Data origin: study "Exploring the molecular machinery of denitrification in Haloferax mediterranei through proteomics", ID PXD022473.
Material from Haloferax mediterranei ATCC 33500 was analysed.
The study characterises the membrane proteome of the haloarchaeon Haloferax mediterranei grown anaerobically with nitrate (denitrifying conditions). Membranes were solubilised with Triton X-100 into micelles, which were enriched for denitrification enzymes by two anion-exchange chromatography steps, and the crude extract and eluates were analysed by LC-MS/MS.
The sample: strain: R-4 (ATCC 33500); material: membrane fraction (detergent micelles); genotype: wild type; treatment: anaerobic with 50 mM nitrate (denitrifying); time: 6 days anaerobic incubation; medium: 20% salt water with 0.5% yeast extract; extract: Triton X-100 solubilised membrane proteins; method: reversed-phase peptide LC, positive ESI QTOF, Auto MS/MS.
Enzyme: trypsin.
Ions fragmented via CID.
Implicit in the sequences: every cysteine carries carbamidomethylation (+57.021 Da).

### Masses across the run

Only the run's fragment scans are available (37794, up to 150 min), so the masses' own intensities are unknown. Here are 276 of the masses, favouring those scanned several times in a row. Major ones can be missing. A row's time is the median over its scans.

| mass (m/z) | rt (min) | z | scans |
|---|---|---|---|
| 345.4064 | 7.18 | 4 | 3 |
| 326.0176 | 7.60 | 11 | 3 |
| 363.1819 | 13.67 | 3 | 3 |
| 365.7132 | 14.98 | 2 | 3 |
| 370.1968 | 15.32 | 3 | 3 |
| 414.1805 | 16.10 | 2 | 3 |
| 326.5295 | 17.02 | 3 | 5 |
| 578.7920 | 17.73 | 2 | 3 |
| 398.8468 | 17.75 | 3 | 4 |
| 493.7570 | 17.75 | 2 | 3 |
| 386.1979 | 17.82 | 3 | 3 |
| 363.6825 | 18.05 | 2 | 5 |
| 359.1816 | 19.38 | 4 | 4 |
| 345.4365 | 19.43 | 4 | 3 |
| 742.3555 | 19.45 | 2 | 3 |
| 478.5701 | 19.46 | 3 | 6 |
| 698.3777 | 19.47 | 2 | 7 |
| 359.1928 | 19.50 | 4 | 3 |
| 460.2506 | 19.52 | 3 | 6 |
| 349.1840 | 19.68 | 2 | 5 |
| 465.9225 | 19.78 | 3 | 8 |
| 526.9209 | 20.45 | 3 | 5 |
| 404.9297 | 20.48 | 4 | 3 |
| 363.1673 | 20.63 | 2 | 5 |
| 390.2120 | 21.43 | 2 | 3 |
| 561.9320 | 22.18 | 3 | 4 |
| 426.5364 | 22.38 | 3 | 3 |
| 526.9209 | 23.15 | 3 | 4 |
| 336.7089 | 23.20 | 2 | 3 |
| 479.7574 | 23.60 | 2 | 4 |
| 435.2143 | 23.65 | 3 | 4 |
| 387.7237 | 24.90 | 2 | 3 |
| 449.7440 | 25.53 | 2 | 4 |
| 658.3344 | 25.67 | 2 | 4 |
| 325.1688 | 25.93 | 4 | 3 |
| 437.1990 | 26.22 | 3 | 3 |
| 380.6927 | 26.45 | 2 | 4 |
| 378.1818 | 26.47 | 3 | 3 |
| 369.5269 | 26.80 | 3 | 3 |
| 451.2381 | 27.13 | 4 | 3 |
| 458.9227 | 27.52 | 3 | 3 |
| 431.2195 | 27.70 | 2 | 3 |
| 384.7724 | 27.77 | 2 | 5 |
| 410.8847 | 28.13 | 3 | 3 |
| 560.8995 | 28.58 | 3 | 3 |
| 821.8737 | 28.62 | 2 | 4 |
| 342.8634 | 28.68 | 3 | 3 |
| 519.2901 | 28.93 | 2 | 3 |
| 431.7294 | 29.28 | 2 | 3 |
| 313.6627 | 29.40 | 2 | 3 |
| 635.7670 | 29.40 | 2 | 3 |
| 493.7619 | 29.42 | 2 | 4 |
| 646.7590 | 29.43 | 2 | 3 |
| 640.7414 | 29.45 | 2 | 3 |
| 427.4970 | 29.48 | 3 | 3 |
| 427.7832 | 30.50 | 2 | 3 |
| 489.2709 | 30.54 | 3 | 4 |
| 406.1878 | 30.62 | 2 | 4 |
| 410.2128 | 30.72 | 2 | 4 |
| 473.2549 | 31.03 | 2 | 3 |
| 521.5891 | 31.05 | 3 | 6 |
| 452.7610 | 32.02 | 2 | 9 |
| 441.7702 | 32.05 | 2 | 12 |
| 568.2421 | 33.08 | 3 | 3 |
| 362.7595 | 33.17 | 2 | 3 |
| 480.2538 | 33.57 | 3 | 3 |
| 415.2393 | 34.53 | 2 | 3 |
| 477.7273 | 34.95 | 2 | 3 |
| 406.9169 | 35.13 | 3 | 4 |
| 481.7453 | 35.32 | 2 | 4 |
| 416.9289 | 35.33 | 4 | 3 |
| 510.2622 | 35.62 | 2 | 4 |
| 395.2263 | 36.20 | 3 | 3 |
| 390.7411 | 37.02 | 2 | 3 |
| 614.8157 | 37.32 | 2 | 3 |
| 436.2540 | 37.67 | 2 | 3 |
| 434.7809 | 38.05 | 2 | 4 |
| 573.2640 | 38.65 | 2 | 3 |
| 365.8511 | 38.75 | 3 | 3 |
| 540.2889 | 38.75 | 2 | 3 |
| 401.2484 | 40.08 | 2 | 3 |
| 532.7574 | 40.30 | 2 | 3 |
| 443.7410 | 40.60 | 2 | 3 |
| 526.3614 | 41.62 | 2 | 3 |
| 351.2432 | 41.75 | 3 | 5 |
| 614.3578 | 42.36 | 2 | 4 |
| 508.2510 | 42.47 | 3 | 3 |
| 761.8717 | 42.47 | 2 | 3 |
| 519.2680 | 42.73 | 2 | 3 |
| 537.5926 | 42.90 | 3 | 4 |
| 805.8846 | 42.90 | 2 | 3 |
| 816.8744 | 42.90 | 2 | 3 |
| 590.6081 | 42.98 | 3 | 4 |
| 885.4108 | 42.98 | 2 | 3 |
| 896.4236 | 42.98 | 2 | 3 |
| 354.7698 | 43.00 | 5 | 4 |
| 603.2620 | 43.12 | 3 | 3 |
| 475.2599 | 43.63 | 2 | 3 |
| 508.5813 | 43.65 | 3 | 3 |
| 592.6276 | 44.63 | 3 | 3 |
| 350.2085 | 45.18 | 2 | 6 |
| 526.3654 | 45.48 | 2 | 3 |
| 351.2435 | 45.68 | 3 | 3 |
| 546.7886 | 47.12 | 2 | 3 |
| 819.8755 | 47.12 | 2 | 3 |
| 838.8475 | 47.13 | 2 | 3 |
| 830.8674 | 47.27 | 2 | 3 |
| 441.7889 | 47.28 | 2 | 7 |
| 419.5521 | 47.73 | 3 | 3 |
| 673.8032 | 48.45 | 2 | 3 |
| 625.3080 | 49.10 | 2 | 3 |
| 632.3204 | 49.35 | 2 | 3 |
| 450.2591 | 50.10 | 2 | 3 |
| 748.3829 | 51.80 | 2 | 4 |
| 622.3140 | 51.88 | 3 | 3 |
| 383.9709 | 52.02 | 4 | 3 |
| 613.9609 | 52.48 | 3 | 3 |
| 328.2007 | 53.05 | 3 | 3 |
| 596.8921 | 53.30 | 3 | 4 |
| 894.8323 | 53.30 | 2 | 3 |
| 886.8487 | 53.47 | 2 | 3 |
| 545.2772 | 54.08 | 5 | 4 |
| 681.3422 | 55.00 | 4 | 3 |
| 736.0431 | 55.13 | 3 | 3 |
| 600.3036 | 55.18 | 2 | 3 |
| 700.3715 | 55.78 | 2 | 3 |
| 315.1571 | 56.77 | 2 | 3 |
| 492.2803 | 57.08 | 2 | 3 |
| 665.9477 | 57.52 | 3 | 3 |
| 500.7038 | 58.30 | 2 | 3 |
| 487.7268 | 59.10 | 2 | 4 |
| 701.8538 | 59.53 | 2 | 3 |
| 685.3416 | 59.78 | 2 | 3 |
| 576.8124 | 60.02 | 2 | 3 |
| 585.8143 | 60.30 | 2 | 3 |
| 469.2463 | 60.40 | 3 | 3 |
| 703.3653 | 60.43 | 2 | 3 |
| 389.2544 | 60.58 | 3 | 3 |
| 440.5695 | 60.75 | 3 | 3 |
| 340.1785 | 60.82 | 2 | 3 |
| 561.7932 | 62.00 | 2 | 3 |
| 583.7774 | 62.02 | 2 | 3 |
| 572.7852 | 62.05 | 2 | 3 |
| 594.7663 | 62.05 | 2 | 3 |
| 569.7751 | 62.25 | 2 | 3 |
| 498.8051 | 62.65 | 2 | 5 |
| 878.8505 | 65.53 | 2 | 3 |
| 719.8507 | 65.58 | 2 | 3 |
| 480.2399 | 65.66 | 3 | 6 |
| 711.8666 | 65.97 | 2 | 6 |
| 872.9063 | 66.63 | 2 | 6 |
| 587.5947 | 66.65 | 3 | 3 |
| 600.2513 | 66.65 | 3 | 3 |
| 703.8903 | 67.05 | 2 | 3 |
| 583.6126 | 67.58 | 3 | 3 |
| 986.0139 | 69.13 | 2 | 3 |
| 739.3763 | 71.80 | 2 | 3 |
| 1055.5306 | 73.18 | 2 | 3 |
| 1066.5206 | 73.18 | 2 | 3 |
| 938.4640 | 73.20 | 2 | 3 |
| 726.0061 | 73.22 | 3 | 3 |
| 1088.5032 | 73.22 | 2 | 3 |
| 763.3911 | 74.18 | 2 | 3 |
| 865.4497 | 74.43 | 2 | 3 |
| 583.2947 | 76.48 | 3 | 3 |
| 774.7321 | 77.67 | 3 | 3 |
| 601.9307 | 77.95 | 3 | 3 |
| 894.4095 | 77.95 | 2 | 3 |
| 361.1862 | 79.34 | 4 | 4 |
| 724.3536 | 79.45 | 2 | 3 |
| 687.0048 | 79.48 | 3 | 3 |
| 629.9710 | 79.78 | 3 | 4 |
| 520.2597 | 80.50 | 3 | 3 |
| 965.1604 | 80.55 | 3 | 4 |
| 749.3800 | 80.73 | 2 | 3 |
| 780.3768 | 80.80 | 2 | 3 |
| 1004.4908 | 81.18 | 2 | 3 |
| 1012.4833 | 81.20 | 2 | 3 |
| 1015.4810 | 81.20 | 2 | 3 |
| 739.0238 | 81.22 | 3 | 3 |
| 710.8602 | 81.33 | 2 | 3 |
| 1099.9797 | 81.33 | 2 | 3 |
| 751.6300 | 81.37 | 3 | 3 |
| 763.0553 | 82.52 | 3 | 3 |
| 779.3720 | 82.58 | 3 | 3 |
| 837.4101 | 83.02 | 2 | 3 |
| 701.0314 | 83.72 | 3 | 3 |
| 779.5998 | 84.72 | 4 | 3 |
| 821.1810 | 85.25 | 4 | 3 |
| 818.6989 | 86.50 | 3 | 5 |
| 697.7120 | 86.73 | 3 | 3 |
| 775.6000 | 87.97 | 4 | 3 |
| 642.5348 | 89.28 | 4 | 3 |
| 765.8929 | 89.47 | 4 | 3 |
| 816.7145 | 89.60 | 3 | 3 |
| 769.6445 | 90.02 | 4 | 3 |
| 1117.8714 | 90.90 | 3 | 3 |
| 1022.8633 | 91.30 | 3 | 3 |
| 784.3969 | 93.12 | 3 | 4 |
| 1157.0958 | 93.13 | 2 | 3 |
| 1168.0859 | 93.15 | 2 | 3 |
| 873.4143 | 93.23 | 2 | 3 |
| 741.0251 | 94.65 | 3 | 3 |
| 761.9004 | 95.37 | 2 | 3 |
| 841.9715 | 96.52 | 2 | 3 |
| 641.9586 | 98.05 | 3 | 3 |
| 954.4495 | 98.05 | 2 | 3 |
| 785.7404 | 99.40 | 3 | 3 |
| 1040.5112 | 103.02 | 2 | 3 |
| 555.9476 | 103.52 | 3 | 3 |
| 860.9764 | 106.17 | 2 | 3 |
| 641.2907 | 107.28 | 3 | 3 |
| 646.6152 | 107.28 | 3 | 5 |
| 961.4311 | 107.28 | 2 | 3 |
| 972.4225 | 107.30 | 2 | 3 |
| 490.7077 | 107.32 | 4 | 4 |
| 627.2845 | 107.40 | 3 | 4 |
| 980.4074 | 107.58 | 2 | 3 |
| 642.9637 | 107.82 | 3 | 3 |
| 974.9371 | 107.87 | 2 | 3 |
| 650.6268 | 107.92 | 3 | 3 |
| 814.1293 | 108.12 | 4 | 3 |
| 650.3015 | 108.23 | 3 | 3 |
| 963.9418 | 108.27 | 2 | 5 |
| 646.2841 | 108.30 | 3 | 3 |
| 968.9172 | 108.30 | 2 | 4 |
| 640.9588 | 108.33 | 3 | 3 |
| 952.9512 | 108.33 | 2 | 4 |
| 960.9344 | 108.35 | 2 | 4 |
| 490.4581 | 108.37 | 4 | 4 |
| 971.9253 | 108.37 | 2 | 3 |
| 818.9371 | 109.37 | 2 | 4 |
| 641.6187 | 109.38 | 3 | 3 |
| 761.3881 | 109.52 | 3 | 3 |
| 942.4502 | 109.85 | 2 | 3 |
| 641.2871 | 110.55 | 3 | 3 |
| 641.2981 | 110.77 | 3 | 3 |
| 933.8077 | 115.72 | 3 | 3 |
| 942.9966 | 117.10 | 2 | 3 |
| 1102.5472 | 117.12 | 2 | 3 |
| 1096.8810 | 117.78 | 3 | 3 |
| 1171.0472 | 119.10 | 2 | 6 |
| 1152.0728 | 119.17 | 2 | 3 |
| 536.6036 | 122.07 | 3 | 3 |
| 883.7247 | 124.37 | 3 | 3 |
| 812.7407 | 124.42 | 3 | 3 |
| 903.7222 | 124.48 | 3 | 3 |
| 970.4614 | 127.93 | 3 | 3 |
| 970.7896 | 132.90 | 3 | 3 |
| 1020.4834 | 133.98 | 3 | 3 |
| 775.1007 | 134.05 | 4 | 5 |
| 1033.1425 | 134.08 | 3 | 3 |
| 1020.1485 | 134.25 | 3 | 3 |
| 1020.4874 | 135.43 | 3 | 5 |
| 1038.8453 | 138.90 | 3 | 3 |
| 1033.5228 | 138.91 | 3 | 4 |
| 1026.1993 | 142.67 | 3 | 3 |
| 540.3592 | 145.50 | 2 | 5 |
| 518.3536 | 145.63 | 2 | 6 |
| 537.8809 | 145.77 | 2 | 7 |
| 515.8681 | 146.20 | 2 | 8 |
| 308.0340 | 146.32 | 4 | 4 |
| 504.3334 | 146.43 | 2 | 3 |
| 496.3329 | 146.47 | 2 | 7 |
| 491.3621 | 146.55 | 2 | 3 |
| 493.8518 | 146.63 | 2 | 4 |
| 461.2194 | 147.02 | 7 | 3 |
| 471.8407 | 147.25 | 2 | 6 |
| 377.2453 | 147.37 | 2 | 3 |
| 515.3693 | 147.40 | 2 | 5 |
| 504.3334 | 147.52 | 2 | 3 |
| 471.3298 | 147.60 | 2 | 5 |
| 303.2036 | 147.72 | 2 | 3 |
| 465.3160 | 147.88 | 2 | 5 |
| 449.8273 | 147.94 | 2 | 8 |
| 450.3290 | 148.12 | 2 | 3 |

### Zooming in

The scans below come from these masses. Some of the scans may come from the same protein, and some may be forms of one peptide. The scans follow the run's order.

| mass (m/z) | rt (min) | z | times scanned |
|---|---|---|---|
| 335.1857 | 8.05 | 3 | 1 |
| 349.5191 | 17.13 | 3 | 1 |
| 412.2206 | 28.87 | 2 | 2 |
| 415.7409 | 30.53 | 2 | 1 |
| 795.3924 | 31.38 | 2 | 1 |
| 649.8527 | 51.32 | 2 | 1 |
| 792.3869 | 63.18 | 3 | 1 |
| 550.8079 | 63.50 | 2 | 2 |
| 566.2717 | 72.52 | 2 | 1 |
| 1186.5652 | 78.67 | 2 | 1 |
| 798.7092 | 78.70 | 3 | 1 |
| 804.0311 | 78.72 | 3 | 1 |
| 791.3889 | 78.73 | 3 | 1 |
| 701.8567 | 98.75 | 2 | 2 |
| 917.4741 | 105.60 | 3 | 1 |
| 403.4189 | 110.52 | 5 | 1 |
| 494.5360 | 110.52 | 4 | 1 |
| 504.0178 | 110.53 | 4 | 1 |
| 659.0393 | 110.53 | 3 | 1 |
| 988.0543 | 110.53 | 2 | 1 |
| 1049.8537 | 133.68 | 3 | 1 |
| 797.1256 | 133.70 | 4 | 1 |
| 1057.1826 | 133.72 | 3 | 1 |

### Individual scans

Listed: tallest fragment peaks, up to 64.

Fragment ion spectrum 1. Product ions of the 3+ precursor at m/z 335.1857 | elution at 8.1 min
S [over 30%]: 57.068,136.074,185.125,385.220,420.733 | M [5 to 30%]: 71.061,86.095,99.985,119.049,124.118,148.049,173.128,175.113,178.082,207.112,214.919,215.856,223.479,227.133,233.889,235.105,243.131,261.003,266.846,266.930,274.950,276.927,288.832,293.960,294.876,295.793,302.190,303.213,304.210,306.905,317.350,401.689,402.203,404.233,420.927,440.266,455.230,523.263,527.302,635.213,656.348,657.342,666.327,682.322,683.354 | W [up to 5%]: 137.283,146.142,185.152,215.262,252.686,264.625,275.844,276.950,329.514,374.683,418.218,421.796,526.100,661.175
Assignment: YALESHKR
Match confidence: very high, 99%
From: Acetyl-CoA acetyltransferase (yqeF, I3RAB8)
Peaks accounted for:
  303.213 y(2)
  440.266 y(3)
  527.302 y(4)
  656.348 y(5)
  385.220 y(6)^2
  420.733 y(7)^2
  235.105 b(2)
  207.112 a(2)
  86.095 L/I immonium
  136.074 Y immonium

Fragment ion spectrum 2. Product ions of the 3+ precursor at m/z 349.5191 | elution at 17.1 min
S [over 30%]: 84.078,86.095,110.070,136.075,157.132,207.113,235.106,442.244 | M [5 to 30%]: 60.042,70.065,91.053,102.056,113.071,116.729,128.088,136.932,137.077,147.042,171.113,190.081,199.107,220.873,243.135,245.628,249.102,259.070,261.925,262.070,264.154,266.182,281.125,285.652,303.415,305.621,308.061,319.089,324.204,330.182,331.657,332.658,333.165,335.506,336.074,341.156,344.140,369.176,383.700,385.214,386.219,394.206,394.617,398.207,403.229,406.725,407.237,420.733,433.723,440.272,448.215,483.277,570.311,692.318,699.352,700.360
Against scan 1, the neutral mass is about 43.00 Da heavier. The peaks in common include scan 1's b(2). Moved by the same mass, divided by the ion's charge: scan 1's y(3) to 483.277, y(4) to 570.311, y(5) to 699.352, y(6)^2 to 406.725, y(7)^2 to 442.244.
Assignment: YALESHK[Carbamyl]R
Match confidence: high, 85%
From: Acetyl-CoA acetyltransferase (yqeF, I3RAB8)
Peaks accounted for:
  483.277 y(3)
  570.311 y(4)
  699.352 y(5)
  406.725 y(6)^2
  442.244 y(7)^2
  235.106 b(2)
  398.207 y(6)-NH3^2
  433.723 y(7)-NH3^2
  330.182 b(3)-H2O
  207.113 a(2)
  86.095 L/I immonium
  102.056 E immonium
  110.070 H immonium
  136.075 Y immonium
  137.077 Y immonium iso1

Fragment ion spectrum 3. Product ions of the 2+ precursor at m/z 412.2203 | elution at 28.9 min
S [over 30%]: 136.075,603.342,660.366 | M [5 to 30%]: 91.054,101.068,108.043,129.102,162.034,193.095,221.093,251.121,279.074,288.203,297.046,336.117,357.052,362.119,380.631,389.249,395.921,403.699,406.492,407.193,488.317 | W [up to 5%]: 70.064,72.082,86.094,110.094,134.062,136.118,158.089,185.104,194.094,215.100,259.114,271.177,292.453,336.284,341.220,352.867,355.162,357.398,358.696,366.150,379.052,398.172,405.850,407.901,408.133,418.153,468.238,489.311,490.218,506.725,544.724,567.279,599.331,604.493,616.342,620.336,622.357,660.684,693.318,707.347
Assignment: YGDVTIR
Match confidence: very high, 99%
From: Acetyl-CoA acetyltransferase (yqeF, I3RAB8)
Peaks accounted for:
  288.203 y(2)
  389.249 y(3)
  488.317 y(4)
  603.342 y(5)
  660.366 y(6)
  221.093 b(2)
  336.117 b(3)
  158.089 y(1)-NH3
  271.177 y(2)-NH3
  193.095 a(2)
  403.699 parent-NH3^2
  215.100 int. DV
  72.082 V immonium
  136.075 Y immonium

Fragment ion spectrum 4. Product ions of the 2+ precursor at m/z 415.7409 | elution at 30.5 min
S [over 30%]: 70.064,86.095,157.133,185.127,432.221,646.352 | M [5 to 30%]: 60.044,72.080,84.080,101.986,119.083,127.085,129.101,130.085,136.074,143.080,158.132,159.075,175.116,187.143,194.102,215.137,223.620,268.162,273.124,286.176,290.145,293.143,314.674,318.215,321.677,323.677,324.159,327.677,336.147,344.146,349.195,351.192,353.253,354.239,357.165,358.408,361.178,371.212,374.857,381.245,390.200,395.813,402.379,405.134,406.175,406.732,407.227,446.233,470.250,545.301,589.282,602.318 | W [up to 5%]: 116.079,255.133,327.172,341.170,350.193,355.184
Assignment: AITLAADR
Match confidence: very high, 99%
From: Acetyl-CoA acetyltransferase (yqeF, I3RAB8)
Peaks accounted for:
  175.116 y(1)
  290.145 y(2)
  361.178 y(3)
  432.221 y(4)
  545.301 y(5)
  646.352 y(6)
  323.677 y(6)^2
  185.127 b(2)
  286.176 b(3)
  273.124 y(2)-NH3
  314.674 y(6)-H2O^2
  371.212 y(7)-H2O^2
  268.162 b(3)-H2O
  381.245 b(4)-H2O
  157.133 a(2)
  406.732 parent-H2O^2
  407.227 parent-NH3^2
  143.080 int. AA
  187.143 int. IT-CO
  215.137 int. IT
  86.095 L/I immonium

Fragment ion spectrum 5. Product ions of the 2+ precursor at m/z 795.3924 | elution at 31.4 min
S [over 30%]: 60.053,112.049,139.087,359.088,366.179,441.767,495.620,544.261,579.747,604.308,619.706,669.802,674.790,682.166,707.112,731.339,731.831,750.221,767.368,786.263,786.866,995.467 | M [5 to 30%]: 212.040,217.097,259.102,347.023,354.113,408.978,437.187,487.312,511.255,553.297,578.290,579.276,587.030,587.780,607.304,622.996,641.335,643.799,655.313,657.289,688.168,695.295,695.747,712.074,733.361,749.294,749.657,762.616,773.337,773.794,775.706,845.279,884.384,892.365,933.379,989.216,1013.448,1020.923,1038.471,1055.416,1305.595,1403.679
Assignment: no reliable match

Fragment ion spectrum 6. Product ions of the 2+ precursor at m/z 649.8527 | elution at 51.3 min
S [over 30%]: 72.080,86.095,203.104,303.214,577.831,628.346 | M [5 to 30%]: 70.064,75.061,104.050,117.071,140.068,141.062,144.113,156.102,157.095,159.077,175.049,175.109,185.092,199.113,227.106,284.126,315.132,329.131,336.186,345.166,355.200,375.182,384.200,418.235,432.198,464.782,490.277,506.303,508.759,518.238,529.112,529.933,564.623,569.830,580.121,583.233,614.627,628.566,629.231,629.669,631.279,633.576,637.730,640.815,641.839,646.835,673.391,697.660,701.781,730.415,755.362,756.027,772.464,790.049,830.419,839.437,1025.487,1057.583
Assignment: none found

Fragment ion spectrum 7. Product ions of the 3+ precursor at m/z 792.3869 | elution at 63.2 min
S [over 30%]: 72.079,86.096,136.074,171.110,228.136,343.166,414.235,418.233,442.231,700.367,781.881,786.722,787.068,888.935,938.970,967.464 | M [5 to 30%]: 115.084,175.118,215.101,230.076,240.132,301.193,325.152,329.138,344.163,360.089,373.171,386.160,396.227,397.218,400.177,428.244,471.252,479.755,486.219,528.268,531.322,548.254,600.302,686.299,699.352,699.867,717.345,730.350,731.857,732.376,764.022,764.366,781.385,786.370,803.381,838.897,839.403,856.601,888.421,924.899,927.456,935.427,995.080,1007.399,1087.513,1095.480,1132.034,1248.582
Assignment: LGGDVGTVDVDVYSADGSHIATAR
Match confidence: very high, 99%
From: Thioesterase (HFX_6373, I3RB83)
Peaks accounted for:
  175.118 y(1)
  418.233 y(4)
  531.322 y(5)
  927.456 y(9)
  1248.582 y(12)
  731.857 y(14)^2
  781.385 y(15)^2
  838.897 y(16)^2
  888.421 y(17)^2
  938.970 y(18)^2
  967.464 y(19)^2
  171.110 b(2)
  228.136 b(3)
  343.166 b(4)
  442.231 b(5)
  600.302 b(7)
  325.152 b(4)-H2O
  414.235 a(5)
  786.370 parent-H2O^3
  786.722 parent-NH3^3
  215.101 int. DV
  230.076 int. GGD
  373.171 int. DVGT
  72.079 V immonium
  86.096 L/I immonium
  136.074 Y immonium
  781.881 y(15)^2 iso1
  839.403 y(16)^2 iso1

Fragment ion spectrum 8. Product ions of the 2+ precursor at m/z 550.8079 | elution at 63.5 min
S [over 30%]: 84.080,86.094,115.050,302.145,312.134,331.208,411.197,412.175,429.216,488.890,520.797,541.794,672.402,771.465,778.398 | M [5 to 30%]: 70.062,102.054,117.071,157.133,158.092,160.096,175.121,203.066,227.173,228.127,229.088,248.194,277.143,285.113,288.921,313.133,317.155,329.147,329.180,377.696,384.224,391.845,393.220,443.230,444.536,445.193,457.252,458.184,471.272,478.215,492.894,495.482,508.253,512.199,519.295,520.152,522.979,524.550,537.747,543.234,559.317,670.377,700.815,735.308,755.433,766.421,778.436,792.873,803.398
Assignment: [Carbamyl]-ANTVLIDGVR
Match confidence: high, 90%
From: Acetyl-CoA acetyltransferase (yqeF, I3RAB8)
Peaks accounted for:
  175.121 y(1)
  331.208 y(3)
  559.317 y(5)
  672.402 y(6)
  771.465 y(7)
  115.050 b(1)
  429.216 b(4)
  158.092 y(1)-NH3
  312.134 b(3)-H2O
  411.197 b(4)-H2O
  412.175 b(4)-NH3
  302.145 a(3)
  541.794 parent-H2O^2
  86.094 L/I immonium

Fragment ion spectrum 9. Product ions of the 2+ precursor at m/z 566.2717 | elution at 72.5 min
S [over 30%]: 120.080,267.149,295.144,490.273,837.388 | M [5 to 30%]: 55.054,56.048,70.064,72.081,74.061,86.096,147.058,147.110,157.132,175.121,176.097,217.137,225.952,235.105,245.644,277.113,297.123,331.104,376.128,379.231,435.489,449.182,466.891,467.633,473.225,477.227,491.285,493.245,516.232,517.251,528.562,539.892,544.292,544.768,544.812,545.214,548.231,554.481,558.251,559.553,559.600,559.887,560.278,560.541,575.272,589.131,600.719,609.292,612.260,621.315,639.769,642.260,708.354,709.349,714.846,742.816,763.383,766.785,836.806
Assignment: FFESMPFAR
Match confidence: very high, 99%
From: Thioesterase (HFX_6373, I3RB83)
Peaks accounted for:
  175.121 y(1)
  490.273 y(4)
  245.644 y(4)^2
  621.315 y(5)
  708.354 y(6)
  837.388 y(7)
  295.144 b(2)
  642.260 b(5)
  267.149 a(2)
  70.064 P immonium
  120.080 F immonium

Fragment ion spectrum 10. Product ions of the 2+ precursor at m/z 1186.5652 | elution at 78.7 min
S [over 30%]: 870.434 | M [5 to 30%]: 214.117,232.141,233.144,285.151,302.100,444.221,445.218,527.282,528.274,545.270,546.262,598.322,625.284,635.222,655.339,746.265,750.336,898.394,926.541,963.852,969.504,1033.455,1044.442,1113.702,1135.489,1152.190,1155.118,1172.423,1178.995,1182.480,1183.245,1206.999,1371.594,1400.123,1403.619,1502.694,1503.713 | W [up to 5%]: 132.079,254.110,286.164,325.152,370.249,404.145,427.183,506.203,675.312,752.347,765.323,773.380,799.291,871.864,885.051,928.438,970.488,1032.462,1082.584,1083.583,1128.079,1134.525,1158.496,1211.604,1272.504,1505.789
Assignment: AAAAIEAGDFDEEIVPVETPDGR
Match confidence: very high, 99%
From: Acetyl-CoA acetyltransferase (yqeF, I3RAB8)
Peaks accounted for:
  232.141 y(2)
  444.221 y(4)
  545.270 y(5)
  773.380 y(7)
  870.434 y(8)
  969.504 y(9)
  1082.584 y(10)
  1211.604 y(11)
  214.117 b(3)
  285.151 b(4)
  527.282 b(6)
  598.322 b(7)
  655.339 b(8)
  1032.462 b(11)
  1403.619 b(14)
  1502.694 b(15)
  752.347 b(9)-H2O
  1083.583 y(10) iso1

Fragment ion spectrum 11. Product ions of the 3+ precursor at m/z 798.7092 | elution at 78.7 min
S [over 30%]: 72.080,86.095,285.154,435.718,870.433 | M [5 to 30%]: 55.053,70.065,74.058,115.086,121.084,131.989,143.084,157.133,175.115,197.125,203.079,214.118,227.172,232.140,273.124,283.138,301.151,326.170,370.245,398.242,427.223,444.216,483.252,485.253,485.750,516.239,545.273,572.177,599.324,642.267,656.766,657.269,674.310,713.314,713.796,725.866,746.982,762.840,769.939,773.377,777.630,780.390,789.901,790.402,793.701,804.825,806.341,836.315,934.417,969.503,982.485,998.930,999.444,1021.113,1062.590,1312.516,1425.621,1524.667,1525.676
Against scan 10, the neutral mass is about 21.99 Da heavier. Recurring here: scan 10's b(3), b(4), y(2), y(4), y(5), y(7), y(8) and y(9). Shifted by that mass: scan 10's b(14) to 1425.621, b(15) to 1524.667.
Assignment: AAAAIEAGDFDEEIVPVETPDGR plus a sodium ion in place of a proton (+21.982 Da), site not determined
Match confidence: high, 90%
From: Acetyl-CoA acetyltransferase (yqeF, I3RAB8)
Peaks accounted for:
  232.140 y(2)
  444.216 y(4)
  545.273 y(5)
  674.310 y(6)
  773.377 y(7)
  870.433 y(8)
  435.718 y(8)^2
  969.503 y(9)
  485.253 y(9)^2
  934.417 y(17)^2
  998.930 y(18)^2
  143.084 b(2)
  214.118 b(3)
  285.154 b(4)
  398.242 b(5)
  1312.516 b(13)
  1425.621 b(14)
  1524.667 b(15)
  115.086 a(2)
  370.245 a(5)
  326.170 int. PVE
  70.065 P immonium
  72.080 V immonium
  86.095 L/I immonium
  1525.676 b(15) iso1

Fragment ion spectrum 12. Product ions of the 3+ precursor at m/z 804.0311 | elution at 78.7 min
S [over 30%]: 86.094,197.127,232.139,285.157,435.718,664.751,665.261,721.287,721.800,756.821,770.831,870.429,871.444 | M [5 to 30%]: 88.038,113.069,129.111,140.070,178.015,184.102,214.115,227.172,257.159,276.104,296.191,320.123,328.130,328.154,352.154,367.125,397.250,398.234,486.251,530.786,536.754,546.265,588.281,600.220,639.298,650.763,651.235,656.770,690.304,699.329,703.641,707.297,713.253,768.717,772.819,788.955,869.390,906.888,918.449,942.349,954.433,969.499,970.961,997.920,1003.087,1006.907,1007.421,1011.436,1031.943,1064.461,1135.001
Assignment: AAAAIEAGDFDEEIVPVETPDGR plus a calcium ion in place of two protons (+37.947 Da), site not determined
Match confidence: low, 40%
From: Acetyl-CoA acetyltransferase (yqeF, I3RAB8), if the peptide is right
Peaks accounted for:
  232.139 y(2)
  870.429 y(8)
  435.718 y(8)^2
  969.499 y(9)
  906.888 y(16)^2
  1006.907 y(18)^2
  214.115 b(3)
  285.157 b(4)
  398.234 b(5)
  997.920 y(18)-H2O^2
  257.159 a(4)
  320.123 int. GDF
  639.298 int. PVETPD
  86.094 L/I immonium
  88.038 D immonium
  129.111 R immonium

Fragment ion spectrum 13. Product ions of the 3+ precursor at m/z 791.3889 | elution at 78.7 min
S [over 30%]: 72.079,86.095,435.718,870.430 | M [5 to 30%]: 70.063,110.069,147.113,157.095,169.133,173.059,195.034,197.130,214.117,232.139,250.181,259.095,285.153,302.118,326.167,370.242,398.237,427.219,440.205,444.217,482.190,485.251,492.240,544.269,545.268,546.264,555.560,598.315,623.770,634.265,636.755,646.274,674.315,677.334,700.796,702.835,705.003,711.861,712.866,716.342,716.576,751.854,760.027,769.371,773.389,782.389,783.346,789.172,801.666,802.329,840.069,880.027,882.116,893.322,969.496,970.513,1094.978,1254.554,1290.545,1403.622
The same neutral mass as scan 10, at another charge and at about the same time. Recurring here: that scan's b(4), b(7), b(14), y(2), y(4), y(5), y(8) and y(9).
Assignment: AAAAIEAGDFDEEIVPVETPDGR
Match confidence: high, 90%
From: Acetyl-CoA acetyltransferase (yqeF, I3RAB8)
Peaks accounted for:
  232.139 y(2)
  444.217 y(4)
  545.268 y(5)
  674.315 y(6)
  870.430 y(8)
  435.718 y(8)^2
  969.496 y(9)
  485.251 y(9)^2
  214.117 b(3)
  285.153 b(4)
  398.237 b(5)
  598.315 b(7)
  1290.545 b(13)
  1403.622 b(14)
  370.242 a(5)
  326.167 int. PVE
  427.219 int. PVET
  70.063 P immonium
  72.079 V immonium
  86.095 L/I immonium

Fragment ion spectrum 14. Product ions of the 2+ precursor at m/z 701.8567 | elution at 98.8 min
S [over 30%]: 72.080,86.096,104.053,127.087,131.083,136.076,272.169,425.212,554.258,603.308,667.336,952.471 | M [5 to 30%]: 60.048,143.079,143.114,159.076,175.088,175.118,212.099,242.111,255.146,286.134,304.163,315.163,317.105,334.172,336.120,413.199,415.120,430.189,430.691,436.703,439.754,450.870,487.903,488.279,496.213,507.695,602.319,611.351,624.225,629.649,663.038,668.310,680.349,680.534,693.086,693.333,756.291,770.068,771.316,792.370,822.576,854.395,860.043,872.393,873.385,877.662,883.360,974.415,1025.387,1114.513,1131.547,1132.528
Assignment: unknown

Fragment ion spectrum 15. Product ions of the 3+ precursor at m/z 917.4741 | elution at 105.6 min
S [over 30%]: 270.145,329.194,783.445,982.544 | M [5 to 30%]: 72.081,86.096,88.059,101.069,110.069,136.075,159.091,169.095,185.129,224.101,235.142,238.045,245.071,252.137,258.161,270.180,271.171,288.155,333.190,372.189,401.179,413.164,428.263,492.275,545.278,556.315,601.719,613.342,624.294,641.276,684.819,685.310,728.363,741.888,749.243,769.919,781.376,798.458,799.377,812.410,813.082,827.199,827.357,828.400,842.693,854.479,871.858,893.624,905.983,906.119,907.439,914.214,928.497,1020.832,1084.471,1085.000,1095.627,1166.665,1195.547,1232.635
Assignment: TSVPADEVEWVSLGNAIQAGIGQVPGR
Match confidence: high, 90%
From: Acetyl-CoA acetyltransferase (yqeF, I3RAB8)
Peaks accounted for:
  329.194 y(3)
  428.263 y(4)
  556.315 y(5)
  613.342 y(6)
  783.445 y(8)
  854.479 y(9)
  982.544 y(10)
  1095.627 y(11)
  1166.665 y(12)
  288.155 b(3)
  799.377 b(8)
  270.145 b(3)-H2O
  781.376 b(8)-H2O
  185.129 int. AI
  372.189 int. SLGN
  413.164 int. PADE
  641.276 int. PADEVE
  72.081 V immonium
  86.096 L/I immonium
  159.091 W immonium

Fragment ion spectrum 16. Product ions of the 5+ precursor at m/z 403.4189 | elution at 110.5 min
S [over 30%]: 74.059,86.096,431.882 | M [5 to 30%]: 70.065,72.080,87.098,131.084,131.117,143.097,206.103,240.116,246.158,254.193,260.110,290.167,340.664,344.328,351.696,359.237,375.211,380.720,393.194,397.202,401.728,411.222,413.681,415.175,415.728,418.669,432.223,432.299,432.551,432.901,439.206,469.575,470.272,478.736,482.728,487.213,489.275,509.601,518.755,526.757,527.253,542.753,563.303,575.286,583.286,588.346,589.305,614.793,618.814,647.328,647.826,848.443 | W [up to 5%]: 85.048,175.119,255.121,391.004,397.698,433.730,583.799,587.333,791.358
Assignment: TPHGTLLGALADVAAVELAR, carrying a potassium ion in place of a proton (+37.956 Da) at an undetermined site
Match confidence: low, 40%
From: Acetyl-CoA acetyltransferase (yqeF, I3RAB8), if the peptide is right
Peaks accounted for:
  175.119 y(1)
  246.158 y(2)
  359.237 y(3)
  526.757 y(10)^2
  618.814 y(12)^2
  647.328 y(13)^2
  393.194 b(4)
  848.443 b(9)
  470.272 y(4)-H2O
  482.728 y(9)-NH3^2
  589.305 b(6)-H2O
  351.696 b(7)-H2O^2
  415.728 b(9)-H2O^2
  74.059 a(1)
  70.065 P immonium
  72.080 V immonium
  86.096 L/I immonium
  647.826 y(13)^2 iso1

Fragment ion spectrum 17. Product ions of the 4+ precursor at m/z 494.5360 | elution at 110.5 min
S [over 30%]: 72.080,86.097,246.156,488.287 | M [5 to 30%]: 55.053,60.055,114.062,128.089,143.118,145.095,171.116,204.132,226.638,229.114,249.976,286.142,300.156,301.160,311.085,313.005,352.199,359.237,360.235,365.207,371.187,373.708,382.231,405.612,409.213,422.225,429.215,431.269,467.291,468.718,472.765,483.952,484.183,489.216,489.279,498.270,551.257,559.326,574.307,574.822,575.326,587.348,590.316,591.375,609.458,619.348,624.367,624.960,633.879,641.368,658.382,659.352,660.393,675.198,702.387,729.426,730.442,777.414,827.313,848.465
Assignment: TPHGTLLGALADVAAVELAR
Match confidence: high, 90%
From: Acetyl-CoA acetyltransferase (yqeF, I3RAB8)
Peaks accounted for:
  246.156 y(2)
  359.237 y(3)
  488.287 y(4)
  587.348 y(5)
  658.382 y(6)
  729.426 y(7)
  777.414 b(8)
  848.465 b(9)
  574.307 b(12)^2
  659.352 b(14)^2
  641.368 y(6)-NH3
  619.348 y(13)-H2O^2
  702.387 b(7)-H2O
  171.116 a(2)
  300.156 int. LAD
  72.080 V immonium
  86.097 L/I immonium

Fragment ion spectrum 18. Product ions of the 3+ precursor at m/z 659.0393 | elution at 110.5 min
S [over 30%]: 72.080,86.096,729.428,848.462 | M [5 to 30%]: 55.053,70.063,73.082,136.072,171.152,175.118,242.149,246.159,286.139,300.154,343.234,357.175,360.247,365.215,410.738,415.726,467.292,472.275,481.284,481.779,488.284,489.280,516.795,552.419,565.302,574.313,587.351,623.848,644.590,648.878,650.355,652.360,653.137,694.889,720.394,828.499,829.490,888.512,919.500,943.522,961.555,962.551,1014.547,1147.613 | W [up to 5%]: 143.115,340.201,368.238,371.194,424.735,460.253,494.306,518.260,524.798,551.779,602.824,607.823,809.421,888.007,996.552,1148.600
Same neutral mass as scan 17, at another charge and at about the same time. Recurring here: that scan's b(9), b(12)^2, y(2), y(4), y(5) and y(7).
Assignment: TPHGTLLGALADVAAVELAR
Match confidence: very high, 99%
From: Acetyl-CoA acetyltransferase (yqeF, I3RAB8)
Peaks accounted for:
  175.118 y(1)
  246.159 y(2)
  488.284 y(4)
  587.351 y(5)
  729.428 y(7)
  365.215 y(7)^2
  828.499 y(8)
  943.522 y(9)
  1014.547 y(10)
  720.394 b(7)
  848.462 b(9)
  424.735 b(9)^2
  961.555 b(10)
  481.284 b(10)^2
  516.795 b(11)^2
  1147.613 b(12)
  574.313 b(12)^2
  623.848 b(13)^2
  694.889 b(15)^2
  996.552 y(10)-H2O
  415.726 b(9)-H2O^2
  472.275 b(10)-H2O^2
  565.302 b(12)-H2O^2
  650.355 b(14)-H2O^2
  242.149 int. LGA
  286.139 int. ADV
  300.154 int. LAD
  357.175 int. ADVA
  371.194 int. ALAD
  70.063 P immonium
  72.080 V immonium
  86.096 L/I immonium
  73.082 V immonium iso1
  962.551 b(10) iso1

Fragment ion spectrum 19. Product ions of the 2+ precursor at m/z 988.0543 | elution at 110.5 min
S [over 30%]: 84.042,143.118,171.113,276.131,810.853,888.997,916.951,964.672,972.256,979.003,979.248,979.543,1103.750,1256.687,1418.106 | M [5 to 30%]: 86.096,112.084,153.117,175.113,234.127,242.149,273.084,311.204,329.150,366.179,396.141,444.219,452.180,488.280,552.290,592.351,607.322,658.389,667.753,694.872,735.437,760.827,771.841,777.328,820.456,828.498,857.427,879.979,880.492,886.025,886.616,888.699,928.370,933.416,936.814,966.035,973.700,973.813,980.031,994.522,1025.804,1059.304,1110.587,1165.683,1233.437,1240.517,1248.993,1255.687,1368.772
Assignment: TPHGTLLGALADVAAVELAR
Match confidence: high, 90%
From: Acetyl-CoA acetyltransferase (yqeF, I3RAB8)
Peaks accounted for:
  488.280 y(4)
  658.389 y(6)
  828.498 y(8)
  1255.687 y(13)
  1368.772 y(14)
  820.456 y(17)^2
  888.997 y(18)^2
  607.322 b(6)
  694.872 b(15)^2
  1110.587 y(11)-NH3
  879.979 y(18)-H2O^2
  880.492 y(18)-NH3^2
  171.113 a(2)
  979.543 parent-NH3^2
  242.149 int. LGA
  86.096 L/I immonium
  1256.687 y(13) iso1

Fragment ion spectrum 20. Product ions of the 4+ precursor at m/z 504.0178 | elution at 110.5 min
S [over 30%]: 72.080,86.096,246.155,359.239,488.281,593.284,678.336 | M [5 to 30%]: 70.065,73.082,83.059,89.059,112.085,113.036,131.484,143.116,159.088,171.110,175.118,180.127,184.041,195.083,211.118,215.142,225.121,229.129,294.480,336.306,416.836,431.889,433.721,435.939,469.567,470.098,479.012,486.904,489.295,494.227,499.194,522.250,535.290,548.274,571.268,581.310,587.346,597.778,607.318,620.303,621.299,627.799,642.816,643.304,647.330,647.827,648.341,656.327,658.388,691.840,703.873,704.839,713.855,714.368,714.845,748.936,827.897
Against scan 17, this peptide measures about 37.93 Da heavier. Recurring here: that scan's y(2), y(3), y(4), y(5) and y(6). Moved by the same mass, divided by the ion's charge: that scan's b(12)^2 to 593.284.
Assignment: TPHGTLLGALADVAAVELAR with a calcium ion in place of two protons (+37.947 Da); the site is not settled
Match confidence: high, 90%
From: Acetyl-CoA acetyltransferase (yqeF, I3RAB8)
Peaks accounted for:
  175.118 y(1)
  246.155 y(2)
  359.239 y(3)
  180.127 y(3)^2
  488.281 y(4)
  587.346 y(5)
  658.388 y(6)
  647.330 y(13)^2
  703.873 y(14)^2
  494.227 b(5)
  607.318 b(6)
  593.284 b(12)^2
  642.816 b(13)^2
  678.336 b(14)^2
  713.855 b(15)^2
  827.897 b(17)^2
  229.129 y(2)-NH3
  704.839 b(15)-H2O^2
  171.110 a(2)
  70.065 P immonium
  72.080 V immonium
  86.096 L/I immonium
  112.085 R-NH3 immonium
  647.827 y(13)^2 iso1

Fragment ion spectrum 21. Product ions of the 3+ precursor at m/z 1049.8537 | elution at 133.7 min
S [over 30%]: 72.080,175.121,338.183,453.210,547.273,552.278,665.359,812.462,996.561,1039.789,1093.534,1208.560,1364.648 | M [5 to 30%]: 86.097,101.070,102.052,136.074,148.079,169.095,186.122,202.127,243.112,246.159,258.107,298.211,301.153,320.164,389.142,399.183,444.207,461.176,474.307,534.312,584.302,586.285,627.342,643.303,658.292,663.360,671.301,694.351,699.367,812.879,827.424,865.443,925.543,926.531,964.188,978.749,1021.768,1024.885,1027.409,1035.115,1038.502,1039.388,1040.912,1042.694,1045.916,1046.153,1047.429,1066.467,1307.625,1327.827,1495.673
Assignment: LSDGAGVVLLAADAAAQEMGVDPMAELVDYR
Match confidence: very high, 99%
From: Acetyl-CoA acetyltransferase (yqeF, I3RAB8)
Peaks accounted for:
  175.121 y(1)
  338.183 y(2)
  453.210 y(3)
  552.278 y(4)
  665.359 y(5)
  865.443 y(7)
  1093.534 y(9)
  547.273 y(9)^2
  1208.560 y(10)
  1307.625 y(11)
  1364.648 y(12)
  1495.673 y(13)
  812.879 y(14)^2
  444.207 b(5)
  699.367 b(8)
  812.462 b(9)
  925.543 b(10)
  996.561 b(11)
  258.107 int. QE
  298.211 int. LLA
  72.080 V immonium
  86.097 L/I immonium
  101.070 Q immonium
  136.074 Y immonium

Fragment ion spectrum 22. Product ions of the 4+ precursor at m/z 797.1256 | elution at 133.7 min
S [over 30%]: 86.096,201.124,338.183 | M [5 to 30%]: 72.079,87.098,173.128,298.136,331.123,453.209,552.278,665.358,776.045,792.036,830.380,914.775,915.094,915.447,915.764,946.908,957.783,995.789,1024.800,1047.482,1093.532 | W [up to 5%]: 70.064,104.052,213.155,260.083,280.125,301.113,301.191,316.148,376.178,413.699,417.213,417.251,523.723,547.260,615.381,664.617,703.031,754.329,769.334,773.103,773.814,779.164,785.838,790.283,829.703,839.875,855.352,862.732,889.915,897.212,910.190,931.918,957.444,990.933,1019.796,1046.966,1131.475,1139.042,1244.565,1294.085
Assignment: LSDGAGVVLLAADAAAQEMGVDPMAELVDYR plus a calcium ion in place of two protons (+37.947 Da), site not determined
Match confidence: low, 40%
From: Acetyl-CoA acetyltransferase (yqeF, I3RAB8), if the peptide is right
Peaks accounted for:
  338.183 y(2)
  453.209 y(3)
  552.278 y(4)
  665.358 y(5)
  1093.532 y(9)
  547.260 y(9)^2
  201.124 b(2)
  316.148 b(3)
  298.136 b(3)-H2O
  173.128 a(2)
  301.113 int. DGAG
  331.123 int. SDGA
  70.064 P immonium
  72.079 V immonium
  86.096 L/I immonium
  104.052 M immonium
  87.098 L/I immonium iso1

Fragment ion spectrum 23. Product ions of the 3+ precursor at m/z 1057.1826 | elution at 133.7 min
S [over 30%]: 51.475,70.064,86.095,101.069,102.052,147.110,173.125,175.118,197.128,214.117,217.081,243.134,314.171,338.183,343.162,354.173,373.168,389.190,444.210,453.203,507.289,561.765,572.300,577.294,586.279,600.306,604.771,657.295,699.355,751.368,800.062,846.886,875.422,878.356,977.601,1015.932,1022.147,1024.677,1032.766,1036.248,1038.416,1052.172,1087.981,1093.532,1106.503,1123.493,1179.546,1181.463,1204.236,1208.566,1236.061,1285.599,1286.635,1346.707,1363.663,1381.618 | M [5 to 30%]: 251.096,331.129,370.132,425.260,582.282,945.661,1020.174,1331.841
Assignment: LSDGAGVVLLAADAAAQEMGVDPMAELVDYR, carrying a sodium ion in place of a proton (+21.982 Da) at an undetermined site
Match confidence: low, 40%
From: Acetyl-CoA acetyltransferase (yqeF, I3RAB8), if the peptide is right
Peaks accounted for:
  175.118 y(1)
  338.183 y(2)
  453.203 y(3)
  1093.532 y(9)
  1208.566 y(10)
  1179.546 y(22)^2
  1236.061 y(23)^2
  1285.599 y(24)^2
  1363.663 y(26)^2
  373.168 b(4)
  444.210 b(5)
  600.306 b(7)
  699.355 b(8)
  1346.707 b(15)
  389.190 y(6)-NH3^2
  582.282 b(7)-H2O
  572.300 a(7)
  214.117 int. AAA
  314.171 int. AEL
  70.064 P immonium
  86.095 L/I immonium
  101.069 Q immonium

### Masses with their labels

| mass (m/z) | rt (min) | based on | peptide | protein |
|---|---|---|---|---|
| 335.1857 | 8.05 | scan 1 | YALESHKR | yqeF |
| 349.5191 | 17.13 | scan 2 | YALESHK[Carbamyl]R | yqeF |
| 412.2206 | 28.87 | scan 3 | YGDVTIR | yqeF |
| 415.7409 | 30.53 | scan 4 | AITLAADR | yqeF |
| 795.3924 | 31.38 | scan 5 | no label | - |
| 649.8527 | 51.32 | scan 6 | no label | - |
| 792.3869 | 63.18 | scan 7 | LGGDVGTVDVDVYSADGSHIATAR | Thioesterase (I3RB83) |
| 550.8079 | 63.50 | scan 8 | [Carbamyl]-ANTVLIDGVR | yqeF |
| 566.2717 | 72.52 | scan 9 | FFESMPFAR | Thioesterase (I3RB83) |
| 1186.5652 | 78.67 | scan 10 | AAAAIEAGDFDEEIVPVETPDGR | yqeF |
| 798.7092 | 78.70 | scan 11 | AAAAIEAGDFDEEIVPVETPDGR plus a sodium ion in place of a proton (+21.982 Da), site not determined | yqeF |
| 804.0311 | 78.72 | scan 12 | AAAAIEAGDFDEEIVPVETPDGR, carrying a calcium ion in place of two protons (+37.947 Da) at an undetermined site (only a guess) | yqeF, if the peptide is right |
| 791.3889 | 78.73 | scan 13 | AAAAIEAGDFDEEIVPVETPDGR | yqeF |
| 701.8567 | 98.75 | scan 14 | no label | - |
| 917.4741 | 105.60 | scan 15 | TSVPADEVEWVSLGNAIQAGIGQVPGR | yqeF |
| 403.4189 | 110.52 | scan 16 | TPHGTLLGALADVAAVELAR plus a potassium ion in place of a proton (+37.956 Da), site not determined (only a guess) | yqeF, if the peptide is right |
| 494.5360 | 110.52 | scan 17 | TPHGTLLGALADVAAVELAR | yqeF |
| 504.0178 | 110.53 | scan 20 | TPHGTLLGALADVAAVELAR with a calcium ion in place of two protons (+37.947 Da) (unlocalised) | yqeF |
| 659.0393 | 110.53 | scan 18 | TPHGTLLGALADVAAVELAR | yqeF |
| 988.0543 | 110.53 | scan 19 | TPHGTLLGALADVAAVELAR | yqeF |
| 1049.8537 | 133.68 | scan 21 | LSDGAGVVLLAADAAAQEMGVDPMAELVDYR | yqeF |
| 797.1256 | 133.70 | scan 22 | LSDGAGVVLLAADAAAQEMGVDPMAELVDYR + a calcium ion in place of two protons (+37.947 Da) (site open) (only a guess) | yqeF, if the peptide is right |
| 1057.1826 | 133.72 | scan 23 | LSDGAGVVLLAADAAAQEMGVDPMAELVDYR plus a sodium ion in place of a proton (+21.982 Da), site not determined (only a guess) | yqeF, if the peptide is right |

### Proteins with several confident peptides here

- Scans 1, 2, 3, 4, 8, 10, 11, 13, 15, 17, 18, 19, 20 and 21: 8 peptides of Acetyl-CoA acetyltransferase (yqeF, I3RAB8). These scans cover residues 2-31, 41-67, 94-101, 134-140, 182-212 and 249-279 of its 392 residues. Scans 12, 16, 22 and 23 may belong here too.
- Scans 7 and 9: 2 peptides of Thioesterase (HFX_6373, I3RB83). These scans cover residues 6-14 and 98-121 of its 127 residues.